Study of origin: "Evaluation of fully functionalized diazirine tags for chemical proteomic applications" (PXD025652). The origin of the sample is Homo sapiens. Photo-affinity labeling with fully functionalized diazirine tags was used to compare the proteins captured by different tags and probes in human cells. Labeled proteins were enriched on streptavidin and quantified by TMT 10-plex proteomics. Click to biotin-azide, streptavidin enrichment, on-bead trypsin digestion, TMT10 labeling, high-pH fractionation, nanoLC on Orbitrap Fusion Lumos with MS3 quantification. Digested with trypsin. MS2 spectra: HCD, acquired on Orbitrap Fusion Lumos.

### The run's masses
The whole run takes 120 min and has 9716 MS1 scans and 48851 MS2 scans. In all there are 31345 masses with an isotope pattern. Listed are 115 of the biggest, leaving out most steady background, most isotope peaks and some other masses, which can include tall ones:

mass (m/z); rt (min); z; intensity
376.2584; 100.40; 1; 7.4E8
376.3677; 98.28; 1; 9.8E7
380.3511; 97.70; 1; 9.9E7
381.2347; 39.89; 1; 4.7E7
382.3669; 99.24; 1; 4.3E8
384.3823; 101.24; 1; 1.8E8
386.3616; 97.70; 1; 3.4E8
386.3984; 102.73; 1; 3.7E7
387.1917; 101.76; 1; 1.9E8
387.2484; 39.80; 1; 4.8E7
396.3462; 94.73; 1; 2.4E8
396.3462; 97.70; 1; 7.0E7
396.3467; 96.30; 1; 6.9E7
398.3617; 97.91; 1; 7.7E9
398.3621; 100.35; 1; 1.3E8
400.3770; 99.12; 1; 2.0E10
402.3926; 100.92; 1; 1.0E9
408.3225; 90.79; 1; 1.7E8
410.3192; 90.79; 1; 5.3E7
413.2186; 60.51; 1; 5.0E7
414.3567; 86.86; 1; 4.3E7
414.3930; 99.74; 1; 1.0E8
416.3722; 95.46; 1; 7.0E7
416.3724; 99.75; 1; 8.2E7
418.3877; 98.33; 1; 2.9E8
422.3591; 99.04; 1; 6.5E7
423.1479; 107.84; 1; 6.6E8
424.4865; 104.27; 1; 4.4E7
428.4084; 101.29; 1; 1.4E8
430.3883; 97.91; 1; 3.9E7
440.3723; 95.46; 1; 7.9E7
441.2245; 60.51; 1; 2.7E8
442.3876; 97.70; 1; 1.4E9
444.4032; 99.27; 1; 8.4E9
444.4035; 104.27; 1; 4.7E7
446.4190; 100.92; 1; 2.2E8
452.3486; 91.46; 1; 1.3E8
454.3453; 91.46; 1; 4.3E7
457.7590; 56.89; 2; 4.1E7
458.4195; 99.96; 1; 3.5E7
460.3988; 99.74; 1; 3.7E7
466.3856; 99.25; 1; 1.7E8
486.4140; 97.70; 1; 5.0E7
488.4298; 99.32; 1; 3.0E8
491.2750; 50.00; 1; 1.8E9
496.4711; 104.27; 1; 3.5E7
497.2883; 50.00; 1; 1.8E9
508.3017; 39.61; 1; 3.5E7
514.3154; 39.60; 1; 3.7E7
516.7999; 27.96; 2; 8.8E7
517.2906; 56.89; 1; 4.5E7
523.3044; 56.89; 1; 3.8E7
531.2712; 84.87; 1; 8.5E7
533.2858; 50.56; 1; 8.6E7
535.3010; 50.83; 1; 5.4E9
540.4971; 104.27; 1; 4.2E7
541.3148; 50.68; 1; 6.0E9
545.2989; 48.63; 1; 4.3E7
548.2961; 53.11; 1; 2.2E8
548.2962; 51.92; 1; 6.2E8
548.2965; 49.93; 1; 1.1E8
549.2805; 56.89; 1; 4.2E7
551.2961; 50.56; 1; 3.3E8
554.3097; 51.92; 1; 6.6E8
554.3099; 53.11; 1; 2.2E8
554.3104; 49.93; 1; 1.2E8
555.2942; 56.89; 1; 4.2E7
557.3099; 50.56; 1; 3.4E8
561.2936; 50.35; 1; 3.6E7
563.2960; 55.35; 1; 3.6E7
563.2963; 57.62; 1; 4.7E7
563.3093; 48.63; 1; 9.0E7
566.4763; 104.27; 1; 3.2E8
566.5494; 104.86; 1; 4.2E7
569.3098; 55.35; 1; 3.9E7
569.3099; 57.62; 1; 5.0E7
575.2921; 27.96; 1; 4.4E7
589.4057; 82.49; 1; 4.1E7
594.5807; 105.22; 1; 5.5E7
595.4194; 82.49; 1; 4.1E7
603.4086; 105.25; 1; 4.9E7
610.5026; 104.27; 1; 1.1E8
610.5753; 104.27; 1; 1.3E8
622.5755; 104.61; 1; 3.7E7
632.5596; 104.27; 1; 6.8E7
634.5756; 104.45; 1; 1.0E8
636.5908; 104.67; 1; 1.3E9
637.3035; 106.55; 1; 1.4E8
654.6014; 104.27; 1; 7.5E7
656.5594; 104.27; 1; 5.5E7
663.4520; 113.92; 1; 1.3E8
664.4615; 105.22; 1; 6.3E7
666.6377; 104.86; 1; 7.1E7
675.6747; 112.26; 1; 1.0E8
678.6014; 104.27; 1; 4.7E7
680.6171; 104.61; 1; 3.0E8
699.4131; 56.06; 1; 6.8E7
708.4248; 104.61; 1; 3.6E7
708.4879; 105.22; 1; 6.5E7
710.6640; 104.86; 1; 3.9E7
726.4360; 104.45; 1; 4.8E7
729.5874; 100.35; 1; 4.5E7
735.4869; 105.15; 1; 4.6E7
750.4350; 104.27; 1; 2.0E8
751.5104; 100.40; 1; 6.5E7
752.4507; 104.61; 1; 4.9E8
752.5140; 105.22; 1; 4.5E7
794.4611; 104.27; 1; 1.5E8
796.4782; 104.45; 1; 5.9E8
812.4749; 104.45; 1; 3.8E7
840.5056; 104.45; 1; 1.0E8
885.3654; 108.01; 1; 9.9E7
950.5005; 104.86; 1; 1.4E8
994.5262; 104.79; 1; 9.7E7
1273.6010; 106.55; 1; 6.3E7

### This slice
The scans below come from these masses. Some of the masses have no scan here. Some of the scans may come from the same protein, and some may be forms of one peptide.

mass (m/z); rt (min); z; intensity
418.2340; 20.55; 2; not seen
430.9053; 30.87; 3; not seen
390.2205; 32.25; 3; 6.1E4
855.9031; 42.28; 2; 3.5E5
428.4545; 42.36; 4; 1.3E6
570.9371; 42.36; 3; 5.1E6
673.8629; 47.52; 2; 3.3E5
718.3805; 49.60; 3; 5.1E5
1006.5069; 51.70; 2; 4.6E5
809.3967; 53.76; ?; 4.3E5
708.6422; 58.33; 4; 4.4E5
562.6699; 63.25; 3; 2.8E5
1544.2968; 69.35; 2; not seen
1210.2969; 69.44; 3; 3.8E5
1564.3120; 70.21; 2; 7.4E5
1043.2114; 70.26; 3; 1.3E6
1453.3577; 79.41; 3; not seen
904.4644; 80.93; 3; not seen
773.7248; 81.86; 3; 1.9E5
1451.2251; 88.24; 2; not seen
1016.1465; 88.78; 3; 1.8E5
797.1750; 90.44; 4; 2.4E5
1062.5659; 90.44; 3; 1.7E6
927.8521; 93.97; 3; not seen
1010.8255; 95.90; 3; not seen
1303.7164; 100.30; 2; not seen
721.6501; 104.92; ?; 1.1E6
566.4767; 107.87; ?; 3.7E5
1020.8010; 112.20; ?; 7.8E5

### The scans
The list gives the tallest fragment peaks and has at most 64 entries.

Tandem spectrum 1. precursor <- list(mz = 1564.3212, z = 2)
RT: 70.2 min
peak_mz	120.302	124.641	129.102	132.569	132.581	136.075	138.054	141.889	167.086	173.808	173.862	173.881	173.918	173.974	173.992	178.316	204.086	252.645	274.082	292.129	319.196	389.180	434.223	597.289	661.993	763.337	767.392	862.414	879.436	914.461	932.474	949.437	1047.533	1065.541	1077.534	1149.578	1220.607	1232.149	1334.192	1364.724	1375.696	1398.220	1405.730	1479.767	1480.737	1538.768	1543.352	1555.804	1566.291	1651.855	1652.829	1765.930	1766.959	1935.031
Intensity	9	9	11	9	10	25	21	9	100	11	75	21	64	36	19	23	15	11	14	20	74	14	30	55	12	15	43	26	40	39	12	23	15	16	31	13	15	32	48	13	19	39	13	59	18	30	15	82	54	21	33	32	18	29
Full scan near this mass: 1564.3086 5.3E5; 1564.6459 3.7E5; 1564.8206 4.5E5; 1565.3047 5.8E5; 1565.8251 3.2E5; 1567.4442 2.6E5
Peptide: GLYQGFNVSVQGIIIYRAAYFGIYDTAK (confidence 0.90)
Matched peaks:
  129.102 y1-H2O
  136.075 immonium Y
  319.196 y3
  434.223 y4
  597.289 y5
  763.337 b7-NH3
  767.392 y7
  862.414 b8-NH3
  879.436 b8
  914.461 y8
  949.437 b9-NH3
  1047.533 b10-H2O
  1065.541 b10
  1077.534 y9
  1375.696 y12
  1538.768 y13
  1555.804 parent-NH3++
  1651.855 y14
  1935.031 y17

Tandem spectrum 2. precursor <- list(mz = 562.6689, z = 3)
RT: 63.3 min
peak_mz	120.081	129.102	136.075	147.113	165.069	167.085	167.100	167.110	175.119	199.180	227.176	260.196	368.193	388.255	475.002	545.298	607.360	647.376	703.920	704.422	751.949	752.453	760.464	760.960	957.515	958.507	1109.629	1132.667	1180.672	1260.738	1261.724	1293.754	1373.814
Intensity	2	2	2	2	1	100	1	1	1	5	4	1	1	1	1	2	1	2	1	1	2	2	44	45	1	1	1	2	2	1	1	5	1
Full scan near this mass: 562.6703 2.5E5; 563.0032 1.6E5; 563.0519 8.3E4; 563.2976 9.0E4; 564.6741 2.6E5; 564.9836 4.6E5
Peptide: IGVLRVDDQIAIVFK (confidence 0.90)
Matched peaks:
  120.081 immonium F
  129.102 y1-H2O
  147.113 y1
  647.376 b12++
  1109.629 b10
  1180.672 b11
  1293.754 b12

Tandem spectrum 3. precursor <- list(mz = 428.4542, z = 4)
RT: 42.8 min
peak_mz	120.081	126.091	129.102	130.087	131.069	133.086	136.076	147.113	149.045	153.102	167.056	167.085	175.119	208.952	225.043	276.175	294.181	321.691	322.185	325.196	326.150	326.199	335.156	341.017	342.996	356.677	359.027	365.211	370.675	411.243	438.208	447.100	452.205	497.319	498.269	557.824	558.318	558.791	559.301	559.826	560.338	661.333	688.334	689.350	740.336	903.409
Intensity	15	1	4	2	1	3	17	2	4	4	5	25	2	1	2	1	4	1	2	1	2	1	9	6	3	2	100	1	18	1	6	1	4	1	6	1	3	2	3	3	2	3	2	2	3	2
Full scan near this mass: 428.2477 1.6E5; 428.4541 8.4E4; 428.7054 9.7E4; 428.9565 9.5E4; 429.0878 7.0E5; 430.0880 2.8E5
Peptide: RSSHSNAYFYGFFK (confidence 0.99)
Matched peaks:
  120.081 immonium F
  129.102 y1-H2O
  130.087 y1-NH3
  136.076 immonium Y
  147.113 y1
  294.181 y2
  326.150 b6-H2O++
  335.156 b6++
  370.675 b7++
  452.205 b8++
  498.269 y4
  661.333 y5
  740.336 b7
  903.409 b8

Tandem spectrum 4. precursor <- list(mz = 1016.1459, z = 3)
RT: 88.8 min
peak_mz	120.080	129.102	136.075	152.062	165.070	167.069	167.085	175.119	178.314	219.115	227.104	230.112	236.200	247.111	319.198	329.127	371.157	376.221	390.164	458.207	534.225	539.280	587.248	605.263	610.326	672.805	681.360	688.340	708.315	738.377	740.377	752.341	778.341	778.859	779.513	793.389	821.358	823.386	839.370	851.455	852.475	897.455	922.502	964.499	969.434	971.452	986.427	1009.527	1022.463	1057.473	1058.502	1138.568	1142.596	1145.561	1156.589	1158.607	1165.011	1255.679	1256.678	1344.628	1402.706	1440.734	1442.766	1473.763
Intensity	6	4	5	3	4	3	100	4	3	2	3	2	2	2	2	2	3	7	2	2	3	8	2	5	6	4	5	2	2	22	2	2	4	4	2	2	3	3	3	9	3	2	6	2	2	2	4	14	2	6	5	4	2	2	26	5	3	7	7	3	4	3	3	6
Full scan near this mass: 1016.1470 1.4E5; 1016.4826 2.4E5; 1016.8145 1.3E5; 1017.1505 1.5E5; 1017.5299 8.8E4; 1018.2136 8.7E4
Peptide: SGPEYASFFAVMGASAAM[+15.9949]VFSALGAAYGTAK (confidence 0.98)
Matched peaks:
  120.080 immonium F
  129.102 y1-H2O
  136.075 immonium Y
  219.115 FA internal
  227.104 PE internal
  230.112 ASA internal
  247.111 M[+15.9949]V internal
  319.198 y3
  371.157 b4
  376.221 y4
  390.164 PEY internal
  534.225 b5
  539.280 y5
  587.248 b6-H2O
  605.263 b6
  610.326 y6
  681.360 y7
  738.377 y8
  821.358 b8-H2O
  839.370 b8
  851.455 y9
  922.502 y10
  986.427 b9
  1009.527 y11
  1057.473 b10
  1138.568 y12-H2O
  1156.589 y12
  1255.679 y13
  1256.678 y13 isotope
  1402.706 y14
  1473.763 y15

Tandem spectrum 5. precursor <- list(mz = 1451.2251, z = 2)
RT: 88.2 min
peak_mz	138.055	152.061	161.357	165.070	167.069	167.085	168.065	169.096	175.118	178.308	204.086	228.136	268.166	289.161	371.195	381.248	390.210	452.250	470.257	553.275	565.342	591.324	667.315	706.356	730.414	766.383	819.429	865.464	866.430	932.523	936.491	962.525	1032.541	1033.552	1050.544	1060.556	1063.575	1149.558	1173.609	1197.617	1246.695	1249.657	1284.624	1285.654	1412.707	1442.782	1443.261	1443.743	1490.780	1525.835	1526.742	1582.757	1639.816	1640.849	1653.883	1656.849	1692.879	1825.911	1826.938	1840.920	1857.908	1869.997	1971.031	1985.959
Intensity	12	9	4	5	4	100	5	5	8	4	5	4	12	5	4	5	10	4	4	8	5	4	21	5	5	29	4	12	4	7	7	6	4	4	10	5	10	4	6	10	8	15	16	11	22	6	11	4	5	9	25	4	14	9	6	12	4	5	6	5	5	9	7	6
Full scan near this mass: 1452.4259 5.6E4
Peptide: TMPAVIFWQWVNQSFNALVNYTNR selected as M+2 (confidence 0.90)
Matched peaks:
  175.118 y1
  289.161 y2
  390.210 y3
  553.275 y4
  667.315 y5
  766.383 y6
  1285.654 y21++
  1639.816 y14
  1825.911 y15

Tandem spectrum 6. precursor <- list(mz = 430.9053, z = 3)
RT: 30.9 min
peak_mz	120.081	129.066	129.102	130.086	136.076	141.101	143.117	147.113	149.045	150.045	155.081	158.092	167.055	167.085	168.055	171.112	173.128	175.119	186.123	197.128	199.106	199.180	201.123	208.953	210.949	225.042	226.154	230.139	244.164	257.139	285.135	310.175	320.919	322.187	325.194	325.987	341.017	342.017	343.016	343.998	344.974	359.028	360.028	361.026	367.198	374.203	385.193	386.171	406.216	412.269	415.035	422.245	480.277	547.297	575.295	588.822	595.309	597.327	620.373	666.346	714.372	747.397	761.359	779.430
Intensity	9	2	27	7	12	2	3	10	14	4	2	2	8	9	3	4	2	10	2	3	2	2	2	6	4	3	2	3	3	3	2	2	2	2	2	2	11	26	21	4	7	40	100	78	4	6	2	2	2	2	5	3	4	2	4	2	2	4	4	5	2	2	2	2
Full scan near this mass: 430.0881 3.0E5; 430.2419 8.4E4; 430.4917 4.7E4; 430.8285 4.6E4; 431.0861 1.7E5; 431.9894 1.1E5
Peptide: PTGKQLADIGYK (confidence 0.90)
Matched peaks:
  129.102 y1-H2O
  130.086 y1-NH3
  136.076 immonium Y
  147.113 y1
  171.112 a2
  199.106 b2
  310.175 y2
  367.198 y3
  406.216 b8++
  480.277 y4
  588.822 y11-NH3++
  595.309 y5
  597.327 y11++
  666.346 y6
  779.430 y7

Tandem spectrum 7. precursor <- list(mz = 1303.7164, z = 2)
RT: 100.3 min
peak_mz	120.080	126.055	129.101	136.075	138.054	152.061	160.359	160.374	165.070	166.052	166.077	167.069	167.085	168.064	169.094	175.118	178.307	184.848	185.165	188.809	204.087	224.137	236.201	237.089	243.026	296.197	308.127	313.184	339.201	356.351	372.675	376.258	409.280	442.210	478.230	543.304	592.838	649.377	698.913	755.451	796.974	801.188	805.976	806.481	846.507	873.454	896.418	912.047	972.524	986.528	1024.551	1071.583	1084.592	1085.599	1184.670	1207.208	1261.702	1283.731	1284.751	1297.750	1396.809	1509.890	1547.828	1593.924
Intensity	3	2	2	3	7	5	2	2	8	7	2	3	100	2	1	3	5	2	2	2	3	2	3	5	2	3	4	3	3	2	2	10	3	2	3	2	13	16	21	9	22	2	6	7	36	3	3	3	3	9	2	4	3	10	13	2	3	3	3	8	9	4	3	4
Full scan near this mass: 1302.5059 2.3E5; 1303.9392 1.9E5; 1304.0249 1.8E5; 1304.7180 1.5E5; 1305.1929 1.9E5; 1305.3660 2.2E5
Peptide: IPQLYQSGVVVLVLTVLSSMGLAAM[+15.9949] selected as M+1 (confidence 0.95)
Matched peaks:
  136.075 immonium Y
  166.052 y1
  237.089 y2
  308.127 y3
  339.201 b3
  478.230 y5
  896.418 y9
  986.528 b9
  1085.599 b10
  1184.670 b11
  1297.750 b12
  1396.809 b13
  1509.890 b14
  1593.924 b15-NH3

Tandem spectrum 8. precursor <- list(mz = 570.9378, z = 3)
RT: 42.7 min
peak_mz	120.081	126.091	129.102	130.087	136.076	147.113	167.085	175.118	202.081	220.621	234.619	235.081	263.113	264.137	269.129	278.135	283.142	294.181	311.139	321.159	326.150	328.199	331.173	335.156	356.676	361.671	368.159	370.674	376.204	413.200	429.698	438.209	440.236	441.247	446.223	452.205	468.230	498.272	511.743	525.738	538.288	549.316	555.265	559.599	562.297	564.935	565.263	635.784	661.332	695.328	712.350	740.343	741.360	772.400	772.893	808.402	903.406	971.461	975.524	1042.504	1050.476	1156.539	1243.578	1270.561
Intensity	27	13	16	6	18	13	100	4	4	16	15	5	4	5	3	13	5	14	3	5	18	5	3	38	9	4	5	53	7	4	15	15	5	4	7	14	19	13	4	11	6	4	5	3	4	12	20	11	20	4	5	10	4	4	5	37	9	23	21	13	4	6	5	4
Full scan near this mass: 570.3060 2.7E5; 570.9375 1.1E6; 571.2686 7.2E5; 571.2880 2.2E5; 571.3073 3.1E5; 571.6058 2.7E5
The same neutral mass as scan 3, in a different charge state and at about the same time. Shared peaks include scan 3's b7, b7++, b8, b8++, y1, y2, y4 and y5.
Peptide: RSSHSNAYFYGFFK (confidence 0.99)
Matched peaks:
  120.081 immonium F
  129.102 y1-H2O
  130.087 y1-NH3
  136.076 immonium Y
  147.113 y1
  202.081 SN internal
  234.619 b4++
  269.129 b5-H2O++
  278.135 b5++
  283.142 YF-CO internal
  294.181 y2
  311.139 YF internal
  326.150 b6-H2O++
  331.173 b3
  335.156 b6++
  361.671 b7-H2O++
  368.159 FYG internal
  370.674 b7++
  440.236 a4
  441.247 y3
  452.205 b8++
  468.230 b4
  498.272 y4
  525.738 b9++
  555.265 b5
  564.935 parent-H2O+++
  565.263 parent-NH3+++
  635.784 b11++
  661.332 y5
  712.350 a7
  740.343 b7
  808.402 y6
  903.406 b8
  971.461 y7
  1042.504 y8
  1050.476 b9
  1156.539 y9
  1243.578 y10
  1270.561 b11

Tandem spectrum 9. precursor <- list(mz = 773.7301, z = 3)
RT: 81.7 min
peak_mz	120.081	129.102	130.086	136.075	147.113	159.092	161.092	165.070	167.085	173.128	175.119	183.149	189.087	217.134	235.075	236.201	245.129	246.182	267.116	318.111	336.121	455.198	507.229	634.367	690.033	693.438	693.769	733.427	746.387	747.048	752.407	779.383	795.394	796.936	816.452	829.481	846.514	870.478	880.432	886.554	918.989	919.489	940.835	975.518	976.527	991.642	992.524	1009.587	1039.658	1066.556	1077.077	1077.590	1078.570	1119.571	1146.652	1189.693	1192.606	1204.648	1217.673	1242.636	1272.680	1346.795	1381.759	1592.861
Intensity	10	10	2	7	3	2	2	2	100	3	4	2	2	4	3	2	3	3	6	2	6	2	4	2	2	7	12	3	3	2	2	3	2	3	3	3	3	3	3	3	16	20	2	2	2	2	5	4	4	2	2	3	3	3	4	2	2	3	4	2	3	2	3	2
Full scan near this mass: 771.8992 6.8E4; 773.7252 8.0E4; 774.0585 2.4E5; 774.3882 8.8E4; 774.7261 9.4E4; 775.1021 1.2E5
Peptide: TSM[+15.9949]FPFFDIAHYLVSVMAVK (confidence 0.90)
Matched peaks:
  120.081 immonium F
  129.102 y1-H2O
  130.086 y1-NH3
  136.075 immonium Y
  147.113 y1
  161.092 a2
  189.087 b2
  246.182 y2
  318.111 b3-H2O
  336.121 b3
  634.367 y6
  733.427 y7
  796.936 y14++
  829.481 y8-NH3
  846.514 y8
  870.478 y15++
  918.989 y16++
  919.489 y16++ isotope
  992.524 y17++
  1009.587 y9
  1146.652 y10
  1217.673 y11
  1592.861 y14

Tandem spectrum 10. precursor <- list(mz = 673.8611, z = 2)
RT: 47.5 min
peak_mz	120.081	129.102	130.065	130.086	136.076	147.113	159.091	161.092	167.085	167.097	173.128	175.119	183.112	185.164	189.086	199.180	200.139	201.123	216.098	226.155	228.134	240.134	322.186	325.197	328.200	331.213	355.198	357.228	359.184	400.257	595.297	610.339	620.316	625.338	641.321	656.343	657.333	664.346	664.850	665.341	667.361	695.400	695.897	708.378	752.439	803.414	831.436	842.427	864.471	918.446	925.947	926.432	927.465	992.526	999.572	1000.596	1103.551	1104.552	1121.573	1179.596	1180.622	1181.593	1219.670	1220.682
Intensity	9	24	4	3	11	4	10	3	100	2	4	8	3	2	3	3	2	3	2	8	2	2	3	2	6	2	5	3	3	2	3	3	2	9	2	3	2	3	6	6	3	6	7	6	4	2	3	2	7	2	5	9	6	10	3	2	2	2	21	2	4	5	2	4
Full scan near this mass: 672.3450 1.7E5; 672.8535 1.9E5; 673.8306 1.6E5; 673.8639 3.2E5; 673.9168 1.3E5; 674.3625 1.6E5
Peptide: PKEQGVLSFWR (confidence 0.99)
Matched peaks:
  120.081 immonium F
  159.091 immonium W
  175.119 y1
  226.155 b2
  355.198 b3
  595.297 y4
  625.338 y10++
  708.378 y5
  864.471 y7
  992.526 y8
  1103.551 y9-H2O
  1104.552 y9-NH3
  1121.573 y9

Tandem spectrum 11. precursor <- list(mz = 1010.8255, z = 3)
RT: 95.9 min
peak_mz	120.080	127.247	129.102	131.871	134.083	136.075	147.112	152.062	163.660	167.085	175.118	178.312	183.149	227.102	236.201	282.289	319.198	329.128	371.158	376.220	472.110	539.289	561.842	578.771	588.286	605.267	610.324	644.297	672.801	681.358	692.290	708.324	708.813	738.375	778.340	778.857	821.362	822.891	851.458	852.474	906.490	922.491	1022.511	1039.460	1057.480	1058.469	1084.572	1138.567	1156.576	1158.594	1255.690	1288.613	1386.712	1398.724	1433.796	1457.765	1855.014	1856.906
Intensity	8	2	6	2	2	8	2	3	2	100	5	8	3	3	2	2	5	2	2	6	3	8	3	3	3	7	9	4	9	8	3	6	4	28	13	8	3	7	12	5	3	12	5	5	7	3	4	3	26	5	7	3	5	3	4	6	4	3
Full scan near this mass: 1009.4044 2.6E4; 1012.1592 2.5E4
Against scan 4, this peptide measures about 15.96 Da lighter. Recurring here: that scan's y4, y5, y6, y7, y8, y9, y10 and y13.
Peptide: SGPEYASFFAVMGASAAMVFSALGAAYGTAK (confidence 0.90)
Matched peaks:
  120.080 immonium F
  129.102 y1-H2O
  136.075 immonium Y
  147.112 y1
  319.198 y3
  371.158 b4
  376.220 y4
  539.289 y5
  605.267 b6
  610.324 y6
  681.358 y7
  692.290 b7
  738.375 y8
  821.362 b8-H2O
  851.458 y9
  922.491 y10
  1039.460 b10-H2O
  1057.480 b10
  1138.567 y12-H2O
  1255.690 y13
  1386.712 y14
  1457.765 y15
  1856.906 y20-H2O

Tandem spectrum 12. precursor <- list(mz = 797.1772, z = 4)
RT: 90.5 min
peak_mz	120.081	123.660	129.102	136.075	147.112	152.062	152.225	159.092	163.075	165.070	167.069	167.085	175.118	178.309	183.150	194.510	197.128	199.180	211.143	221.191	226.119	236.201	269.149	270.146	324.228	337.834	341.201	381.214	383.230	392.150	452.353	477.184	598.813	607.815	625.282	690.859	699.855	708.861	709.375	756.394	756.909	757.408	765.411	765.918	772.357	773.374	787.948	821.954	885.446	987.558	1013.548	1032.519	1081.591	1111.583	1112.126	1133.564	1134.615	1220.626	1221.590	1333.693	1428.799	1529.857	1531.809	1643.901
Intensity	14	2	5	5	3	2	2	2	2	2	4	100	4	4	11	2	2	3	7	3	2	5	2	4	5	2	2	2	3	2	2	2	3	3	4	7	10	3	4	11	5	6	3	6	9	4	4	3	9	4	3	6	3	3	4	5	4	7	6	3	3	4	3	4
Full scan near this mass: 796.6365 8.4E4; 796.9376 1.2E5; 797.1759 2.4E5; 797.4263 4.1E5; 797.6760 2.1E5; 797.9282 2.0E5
Peptide: TPAIIYSVHTMTTLIPILSTFLFEDFSK (confidence 0.99)
Matched peaks:
  120.081 immonium F
  129.102 y1-H2O
  136.075 immonium Y
  147.112 y1
  270.146 b3
  324.228 LIP internal
  381.214 y3
  383.230 b4
  392.150 FED internal
  598.813 b11-H2O++
  607.815 b11++
  625.282 y5
  699.855 b13-H2O++
  708.861 b13++
  756.394 b14-H2O++
  765.411 b14++
  772.357 y6
  821.954 b15++
  885.446 y7
  1032.519 y8
  1133.564 y9
  1220.626 y21++
  1333.693 y11

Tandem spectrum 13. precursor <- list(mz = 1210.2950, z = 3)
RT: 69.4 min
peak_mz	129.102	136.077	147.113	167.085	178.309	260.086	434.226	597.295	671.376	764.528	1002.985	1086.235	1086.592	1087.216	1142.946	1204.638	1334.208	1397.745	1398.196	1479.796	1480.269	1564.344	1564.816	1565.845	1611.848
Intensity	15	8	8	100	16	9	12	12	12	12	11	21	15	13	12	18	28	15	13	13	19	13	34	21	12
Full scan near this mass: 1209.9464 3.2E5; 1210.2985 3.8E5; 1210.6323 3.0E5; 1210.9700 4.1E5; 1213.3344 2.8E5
Peptide: SDGIKGLYQGFNVSVQGIIIYRAAYFGIYDTAK selected as M+1 (confidence 0.15); alternatively SDGIKGLYQGFNVSVQ[+0.9840]GIIIYRAAYFGIYDTAK (confidence 0.15); alternatively SDGIKGLYQGFN[+0.9840]VSVQGIIIYRAAYFGIYDTAK (confidence 0.15); alternatively other (confidence 0.55)
Matched peaks, assuming the first:
  129.102 y1-H2O
  136.077 immonium Y
  147.113 y1
  260.086 b3
  434.226 y4
  597.295 y5
  671.376 b7
  1397.745 y25++
  1564.344 y28++

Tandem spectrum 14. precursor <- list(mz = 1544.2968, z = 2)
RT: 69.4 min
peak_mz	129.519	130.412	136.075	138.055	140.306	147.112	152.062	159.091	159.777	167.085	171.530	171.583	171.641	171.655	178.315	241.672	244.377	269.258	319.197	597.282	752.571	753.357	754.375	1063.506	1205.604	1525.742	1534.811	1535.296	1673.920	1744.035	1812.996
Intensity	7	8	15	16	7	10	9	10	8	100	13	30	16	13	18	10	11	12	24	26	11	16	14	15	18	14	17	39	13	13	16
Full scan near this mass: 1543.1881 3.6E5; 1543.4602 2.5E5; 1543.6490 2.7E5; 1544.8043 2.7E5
Peptide: GLYQGFSVSVQGIIIYRAAYFGVYDTAK selected as M+1 (confidence 0.55); alternatively other (confidence 0.45)
Matched peaks:
  136.075 immonium Y
  147.112 y1
  319.197 y3
  597.282 y5
  753.357 b7
  1063.506 y9
  1534.811 parent-H2O++
  1535.296 parent-NH3++

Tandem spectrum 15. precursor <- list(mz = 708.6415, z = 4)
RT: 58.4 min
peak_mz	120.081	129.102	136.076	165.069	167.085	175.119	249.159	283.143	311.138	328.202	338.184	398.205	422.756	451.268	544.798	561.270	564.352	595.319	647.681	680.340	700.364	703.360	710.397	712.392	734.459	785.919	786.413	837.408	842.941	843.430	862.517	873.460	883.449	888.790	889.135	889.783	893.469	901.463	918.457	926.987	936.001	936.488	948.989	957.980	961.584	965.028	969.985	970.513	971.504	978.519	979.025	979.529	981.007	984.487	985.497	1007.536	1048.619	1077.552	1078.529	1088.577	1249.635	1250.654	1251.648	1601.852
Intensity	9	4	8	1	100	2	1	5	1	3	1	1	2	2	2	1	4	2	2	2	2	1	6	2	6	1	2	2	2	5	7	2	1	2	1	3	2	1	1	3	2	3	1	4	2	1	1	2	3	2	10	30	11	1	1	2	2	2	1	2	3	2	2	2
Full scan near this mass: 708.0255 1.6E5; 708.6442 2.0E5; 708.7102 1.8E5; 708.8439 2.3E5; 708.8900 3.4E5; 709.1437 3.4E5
Peptide: IYKSDGIKGLYQGFNVSVQGIIIYR (confidence 0.90)
Matched peaks:
  120.081 immonium F
  136.076 immonium Y
  175.119 y1
  249.159 a2
  338.184 y2
  451.268 y3
  564.352 y4
  595.319 b16+++
  712.392 b13++
  734.459 y6
  785.919 b14++
  842.941 b15++
  862.517 y7
  926.987 b17-H2O++
  961.584 y8
  1048.619 y9

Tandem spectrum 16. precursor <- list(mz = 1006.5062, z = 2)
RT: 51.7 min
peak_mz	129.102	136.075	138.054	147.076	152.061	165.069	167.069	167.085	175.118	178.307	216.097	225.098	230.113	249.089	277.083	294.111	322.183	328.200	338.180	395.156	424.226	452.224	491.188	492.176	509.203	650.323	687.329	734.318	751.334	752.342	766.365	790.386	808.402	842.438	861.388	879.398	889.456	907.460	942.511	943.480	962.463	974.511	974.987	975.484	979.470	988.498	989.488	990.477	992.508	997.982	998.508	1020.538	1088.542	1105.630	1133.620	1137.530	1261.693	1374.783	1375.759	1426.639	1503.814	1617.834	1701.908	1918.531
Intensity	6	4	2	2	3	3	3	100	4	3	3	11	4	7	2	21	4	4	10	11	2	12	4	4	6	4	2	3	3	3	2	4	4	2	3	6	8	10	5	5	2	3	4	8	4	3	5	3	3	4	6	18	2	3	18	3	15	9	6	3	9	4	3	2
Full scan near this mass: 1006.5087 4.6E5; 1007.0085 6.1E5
Peptide: SHINPTGTVLLQLENTM[+15.9949]Q (confidence 0.99)
Matched peaks:
  147.076 y1
  216.097 NT internal
  225.098 b2
  230.113 y2-CH4SO
  249.089 TM[+15.9949] internal
  277.083 y2-NH3
  294.111 y2
  338.180 b3
  395.156 y3
  424.226 a4
  452.224 b4
  491.188 y4-H2O
  492.176 y4-NH3
  509.203 y4
  650.323 b6
  687.329 y6-CH4SO
  751.334 y6
  790.386 b8-H2O
  808.402 b8
  861.388 y7-H2O
  879.398 y7
  889.456 b9-H2O
  907.460 b9
  974.511 parent-CH4SO++
  997.982 parent-NH3++
  1020.538 b10
  1088.542 y9-NH3
  1105.630 a11
  1133.620 b11
  1261.693 b12
  1374.783 b13
  1503.814 b14
  1617.834 b15
  1701.908 b16-NH3

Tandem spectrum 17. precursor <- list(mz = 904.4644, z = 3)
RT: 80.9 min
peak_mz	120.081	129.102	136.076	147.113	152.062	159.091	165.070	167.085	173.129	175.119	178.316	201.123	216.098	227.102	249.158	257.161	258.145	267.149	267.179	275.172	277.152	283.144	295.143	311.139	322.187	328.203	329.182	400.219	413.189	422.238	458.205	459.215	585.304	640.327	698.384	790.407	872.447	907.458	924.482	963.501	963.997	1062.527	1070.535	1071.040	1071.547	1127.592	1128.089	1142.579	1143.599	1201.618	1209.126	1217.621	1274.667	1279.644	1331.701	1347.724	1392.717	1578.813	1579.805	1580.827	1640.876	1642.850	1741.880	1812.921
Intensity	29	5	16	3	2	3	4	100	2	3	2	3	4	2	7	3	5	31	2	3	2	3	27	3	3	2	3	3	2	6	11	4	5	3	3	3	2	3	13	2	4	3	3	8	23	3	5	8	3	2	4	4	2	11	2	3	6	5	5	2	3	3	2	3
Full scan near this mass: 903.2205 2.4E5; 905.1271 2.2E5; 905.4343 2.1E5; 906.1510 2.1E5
Peptide: FFYISQLAYWLHAFPELYFQK (confidence 0.99)
Matched peaks:
  120.081 immonium F
  129.102 y1-H2O
  136.076 immonium Y
  147.113 y1
  159.091 immonium W
  173.129 IS-CO internal
  201.123 IS internal
  216.098 SQ internal
  227.102 PE internal
  249.158 YI-CO internal
  257.161 y2-H2O
  258.145 y2-NH3
  267.149 a2
  275.172 y2
  277.152 YI internal
  283.144 FY-CO internal
  295.143 b2
  311.139 FY internal
  322.187 LHA internal
  329.182 ISQ internal
  400.219 SQLA internal
  422.238 y3
  458.205 b3
  585.304 y4
  640.327 y10++
  698.384 y5
  907.458 y7-NH3
  924.482 y7
  963.501 y15++
  963.997 y15++ isotope
  1062.527 y17-NH3++
  1071.040 y17++
  1071.547 y8
  1127.592 y18++
  1128.089 y18++ isotope
  1142.579 y9
  1209.126 y19++
  1279.644 y10
  1392.717 y11
  1578.813 y12
  1579.805 y12 isotope
  1741.880 y13
  1812.921 y14

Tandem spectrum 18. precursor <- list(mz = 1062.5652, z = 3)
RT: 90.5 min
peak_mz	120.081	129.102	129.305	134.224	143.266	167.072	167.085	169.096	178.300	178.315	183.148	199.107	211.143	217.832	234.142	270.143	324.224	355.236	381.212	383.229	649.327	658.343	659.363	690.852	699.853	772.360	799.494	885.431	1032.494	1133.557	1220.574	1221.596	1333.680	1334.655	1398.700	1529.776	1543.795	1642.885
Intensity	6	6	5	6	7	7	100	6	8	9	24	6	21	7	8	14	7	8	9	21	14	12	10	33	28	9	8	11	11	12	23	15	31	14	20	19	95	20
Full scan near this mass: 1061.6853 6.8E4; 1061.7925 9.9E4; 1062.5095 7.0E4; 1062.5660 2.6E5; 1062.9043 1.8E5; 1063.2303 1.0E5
The same neutral mass as scan 12, in a different charge state and at about the same time. Shared peaks include scan 12's b3, b4, y3, y6, y7, y9 and y11.
Peptide: TPAIIYSVHTMTTLIPILSTFLFEDFSK (confidence 0.99)
Matched peaks:
  120.081 immonium F
  129.102 y1-H2O
  169.096 PA internal
  183.148 IP-CO internal
  199.107 b2
  211.143 IP internal
  234.142 y2
  270.143 b3
  355.236 a4
  381.212 y3
  383.229 b4
  649.327 b12-H2O++
  658.343 b12++
  699.853 b13-H2O++
  772.360 y6
  885.431 y7
  1032.494 y8
  1133.557 y9
  1220.574 y10
  1333.680 y11
  1398.700 b13-H2O
  1529.776 b14
  1543.795 y13
  1642.885 b15

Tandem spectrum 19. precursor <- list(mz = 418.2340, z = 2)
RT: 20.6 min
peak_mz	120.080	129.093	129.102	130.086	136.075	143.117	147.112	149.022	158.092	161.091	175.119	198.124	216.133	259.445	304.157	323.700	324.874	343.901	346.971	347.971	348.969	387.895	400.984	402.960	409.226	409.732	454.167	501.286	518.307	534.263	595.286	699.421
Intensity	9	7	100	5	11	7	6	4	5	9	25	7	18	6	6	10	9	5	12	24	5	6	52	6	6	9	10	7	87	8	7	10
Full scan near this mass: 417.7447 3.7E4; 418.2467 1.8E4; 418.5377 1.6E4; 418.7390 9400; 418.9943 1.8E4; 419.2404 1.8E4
Peptide: unassigned

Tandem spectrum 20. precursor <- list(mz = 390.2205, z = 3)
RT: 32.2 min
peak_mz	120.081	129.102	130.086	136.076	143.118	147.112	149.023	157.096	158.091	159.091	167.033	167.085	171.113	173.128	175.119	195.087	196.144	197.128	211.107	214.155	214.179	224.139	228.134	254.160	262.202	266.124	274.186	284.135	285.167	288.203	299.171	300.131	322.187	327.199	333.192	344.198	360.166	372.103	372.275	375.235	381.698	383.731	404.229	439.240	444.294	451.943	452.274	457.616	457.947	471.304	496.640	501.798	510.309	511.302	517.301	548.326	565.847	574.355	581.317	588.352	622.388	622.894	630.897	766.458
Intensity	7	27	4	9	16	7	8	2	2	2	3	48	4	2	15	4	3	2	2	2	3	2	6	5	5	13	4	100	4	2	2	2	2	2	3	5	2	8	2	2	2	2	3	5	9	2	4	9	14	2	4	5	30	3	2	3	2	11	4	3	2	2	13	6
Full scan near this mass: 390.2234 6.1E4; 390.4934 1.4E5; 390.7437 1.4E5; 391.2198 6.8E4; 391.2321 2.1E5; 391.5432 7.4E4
Peptide: RQPGAAALAWK (confidence 0.90)
Matched peaks:
  129.102 y1-H2O
  130.086 y1-NH3
  147.112 y1
  159.091 immonium W
  285.167 b2
  333.192 y2
  404.229 y3
  439.240 b4
  581.317 b6
  588.352 y5

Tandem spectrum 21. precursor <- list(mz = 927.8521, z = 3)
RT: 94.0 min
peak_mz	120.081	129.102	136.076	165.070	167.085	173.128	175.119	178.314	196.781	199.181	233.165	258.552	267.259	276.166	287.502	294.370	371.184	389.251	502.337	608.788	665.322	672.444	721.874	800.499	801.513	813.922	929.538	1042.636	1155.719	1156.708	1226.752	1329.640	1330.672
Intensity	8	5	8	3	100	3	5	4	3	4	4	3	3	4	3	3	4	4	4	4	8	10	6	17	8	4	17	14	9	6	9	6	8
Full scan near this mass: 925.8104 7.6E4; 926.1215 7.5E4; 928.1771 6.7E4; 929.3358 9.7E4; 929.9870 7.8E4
Peptide: NGPVAM[+15.9949]VGSAAMGGILLALIEGAGILLTR (confidence 0.50); alternatively NGPVAMVGSAAM[+15.9949]GGILLALIEGAGILLTR (confidence 0.40)
Matched peaks, assuming the first:
  175.119 y1
  276.166 y2
  389.251 y3
  502.337 y4
  672.444 y6
  800.499 y8
  929.538 y9
  1042.636 y10
  1155.719 y11
  1226.752 y12
  1329.640 b15

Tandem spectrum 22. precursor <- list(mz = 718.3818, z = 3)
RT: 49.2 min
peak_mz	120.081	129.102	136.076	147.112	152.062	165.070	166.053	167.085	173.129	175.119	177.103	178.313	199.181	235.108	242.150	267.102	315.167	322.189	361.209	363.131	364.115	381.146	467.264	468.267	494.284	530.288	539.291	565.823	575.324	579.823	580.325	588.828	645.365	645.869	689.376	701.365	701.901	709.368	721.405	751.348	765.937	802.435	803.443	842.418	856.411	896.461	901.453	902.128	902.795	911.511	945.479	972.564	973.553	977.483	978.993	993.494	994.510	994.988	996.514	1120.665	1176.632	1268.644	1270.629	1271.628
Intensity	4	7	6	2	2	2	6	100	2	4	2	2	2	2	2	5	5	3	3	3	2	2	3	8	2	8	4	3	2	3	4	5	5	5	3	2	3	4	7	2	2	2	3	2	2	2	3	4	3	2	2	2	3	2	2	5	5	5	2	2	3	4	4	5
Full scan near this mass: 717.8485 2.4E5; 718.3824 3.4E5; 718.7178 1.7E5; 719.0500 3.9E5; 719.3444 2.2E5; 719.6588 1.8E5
Peptide: LRSHINPTGTVLLQLENTM[+15.9949] (confidence 0.99)
Matched peaks:
  166.053 y1
  267.102 y2
  361.209 b6++
  363.131 y3-H2O
  364.115 y3-NH3
  381.146 y3
  494.284 b4
  530.288 b10-H2O++
  539.291 b10++
  579.823 b11-H2O++
  580.325 b11-NH3++
  588.828 b11++
  645.365 b12++
  645.869 b12++ isotope
  701.901 b13++
  721.405 b6
  765.937 b14++
  977.483 y8
  1176.632 b11

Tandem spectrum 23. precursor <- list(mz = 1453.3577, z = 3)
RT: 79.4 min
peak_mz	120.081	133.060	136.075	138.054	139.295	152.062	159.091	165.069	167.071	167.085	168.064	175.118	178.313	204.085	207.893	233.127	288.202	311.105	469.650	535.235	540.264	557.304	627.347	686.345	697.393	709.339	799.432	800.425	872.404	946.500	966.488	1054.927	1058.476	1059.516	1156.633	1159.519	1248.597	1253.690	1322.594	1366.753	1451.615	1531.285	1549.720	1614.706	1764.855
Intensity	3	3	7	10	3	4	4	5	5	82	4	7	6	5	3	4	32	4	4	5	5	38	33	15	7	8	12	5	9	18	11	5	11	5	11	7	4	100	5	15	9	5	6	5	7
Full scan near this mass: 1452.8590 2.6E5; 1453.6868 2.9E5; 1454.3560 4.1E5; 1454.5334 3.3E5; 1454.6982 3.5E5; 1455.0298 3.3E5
Peptide: SIGHQWYWTYEYTDYGGLIFNSYM[+15.9949]LPPLFLEPGDLR (confidence 0.90)
Matched peaks:
  120.081 immonium F
  136.075 immonium Y
  159.091 immonium W
  175.118 y1
  288.202 y2
  311.105 YM[+15.9949] internal
  557.304 y5
  627.347 y11++
  686.345 y6
  697.393 PPLFLE internal
  709.339 b6
  799.432 y7
  872.404 b7
  946.500 y8
  1058.476 b8
  1156.633 y10
  1159.519 b9
  1253.690 y11
  1322.594 b10
  1366.753 y12
  1451.615 b11
  1614.706 b12

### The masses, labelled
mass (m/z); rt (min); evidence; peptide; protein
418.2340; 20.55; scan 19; no label; -
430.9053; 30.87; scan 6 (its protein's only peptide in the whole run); PTGKQLADIGYK; COX14 (rests on one peptide)
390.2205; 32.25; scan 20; RQPGAAALAWK; TMEM38B
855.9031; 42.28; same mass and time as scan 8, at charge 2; RSSHSNAYFYGFFK; ZMPSTE24
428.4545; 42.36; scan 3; RSSHSNAYFYGFFK; ZMPSTE24
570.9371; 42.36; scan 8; RSSHSNAYFYGFFK; ZMPSTE24
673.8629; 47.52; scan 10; PKEQGVLSFWR; SLC25A5 (or a close relative)
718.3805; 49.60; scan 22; LRSHINPTGTVLLQLENTM[+15.9949]; GLA
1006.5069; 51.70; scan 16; SHINPTGTVLLQLENTM[+15.9949]Q; GLA
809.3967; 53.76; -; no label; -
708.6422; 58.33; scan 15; IYKSDGIKGLYQGFNVSVQGIIIYR; SLC25A5
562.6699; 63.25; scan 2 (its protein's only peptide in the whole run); IGVLRVDDQIAIVFK; PTPA (rests on one peptide)
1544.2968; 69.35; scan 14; GLYQGFSVSVQGIIIYRAAYFGVYDTAK selected as M+1 (uncertain); SLC25A6, if the peptide is right
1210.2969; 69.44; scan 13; SDGIKGLYQGFNVSVQGIIIYRAAYFGIYDTAK selected as M+1 (only a guess); SLC25A5, if the peptide is right
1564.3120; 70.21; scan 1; GLYQGFNVSVQGIIIYRAAYFGIYDTAK; SLC25A5
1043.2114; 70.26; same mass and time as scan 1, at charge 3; GLYQGFNVSVQGIIIYRAAYFGIYDTAK; SLC25A5
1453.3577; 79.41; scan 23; SIGHQWYWTYEYTDYGGLIFNSYM[+15.9949]LPPLFLEPGDLR; MT-CO2
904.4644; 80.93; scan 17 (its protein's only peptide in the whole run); FFYISQLAYWLHAFPELYFQK; TRAM1 (rests on one peptide)
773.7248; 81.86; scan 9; TSM[+15.9949]FPFFDIAHYLVSVMAVK; TMEM38B
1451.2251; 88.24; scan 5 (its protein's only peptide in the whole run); TMPAVIFWQWVNQSFNALVNYTNR selected as M+2; SFXN2 (rests on one peptide)
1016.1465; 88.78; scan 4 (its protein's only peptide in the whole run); SGPEYASFFAVMGASAAM[+15.9949]VFSALGAAYGTAK; ATP6V0C (rests on one peptide)
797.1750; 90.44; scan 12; TPAIIYSVHTMTTLIPILSTFLFEDFSK; TMEM97
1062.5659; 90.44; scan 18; TPAIIYSVHTMTTLIPILSTFLFEDFSK; TMEM97
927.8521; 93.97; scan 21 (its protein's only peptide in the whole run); NGPVAM[+15.9949]VGSAAMGGILLALIEGAGILLTR (site uncertain); TIMM17A (rests on one peptide)
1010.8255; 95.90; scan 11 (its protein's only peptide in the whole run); SGPEYASFFAVMGASAAMVFSALGAAYGTAK; ATP6V0C (rests on one peptide)
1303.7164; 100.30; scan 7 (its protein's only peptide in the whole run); IPQLYQSGVVVLVLTVLSSMGLAAM[+15.9949] selected as M+1; SDHC (rests on one peptide)
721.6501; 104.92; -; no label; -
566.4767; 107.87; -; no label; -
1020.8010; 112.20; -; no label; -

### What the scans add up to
- Scans 1, 10 and 15: 3 peptides of ADP/ATP translocase 2 (SLC25A5, P05141). These scans cover residues 62-72 and 164-199 of its 298 residues. 1 of the peptides could also come from a close relative. Scan 13 may belong here too.
- Scans 9 and 20: 2 peptides of Trimeric intracellular cation channel type B (TMEM38B, Q9NVV0). These scans cover residues 15-45 of its 291 residues.
- Scans 16 and 22: 2 peptides of Alpha-galactosidase A (GLA, P06280). These scans cover residues 403-422 of its 429 residues.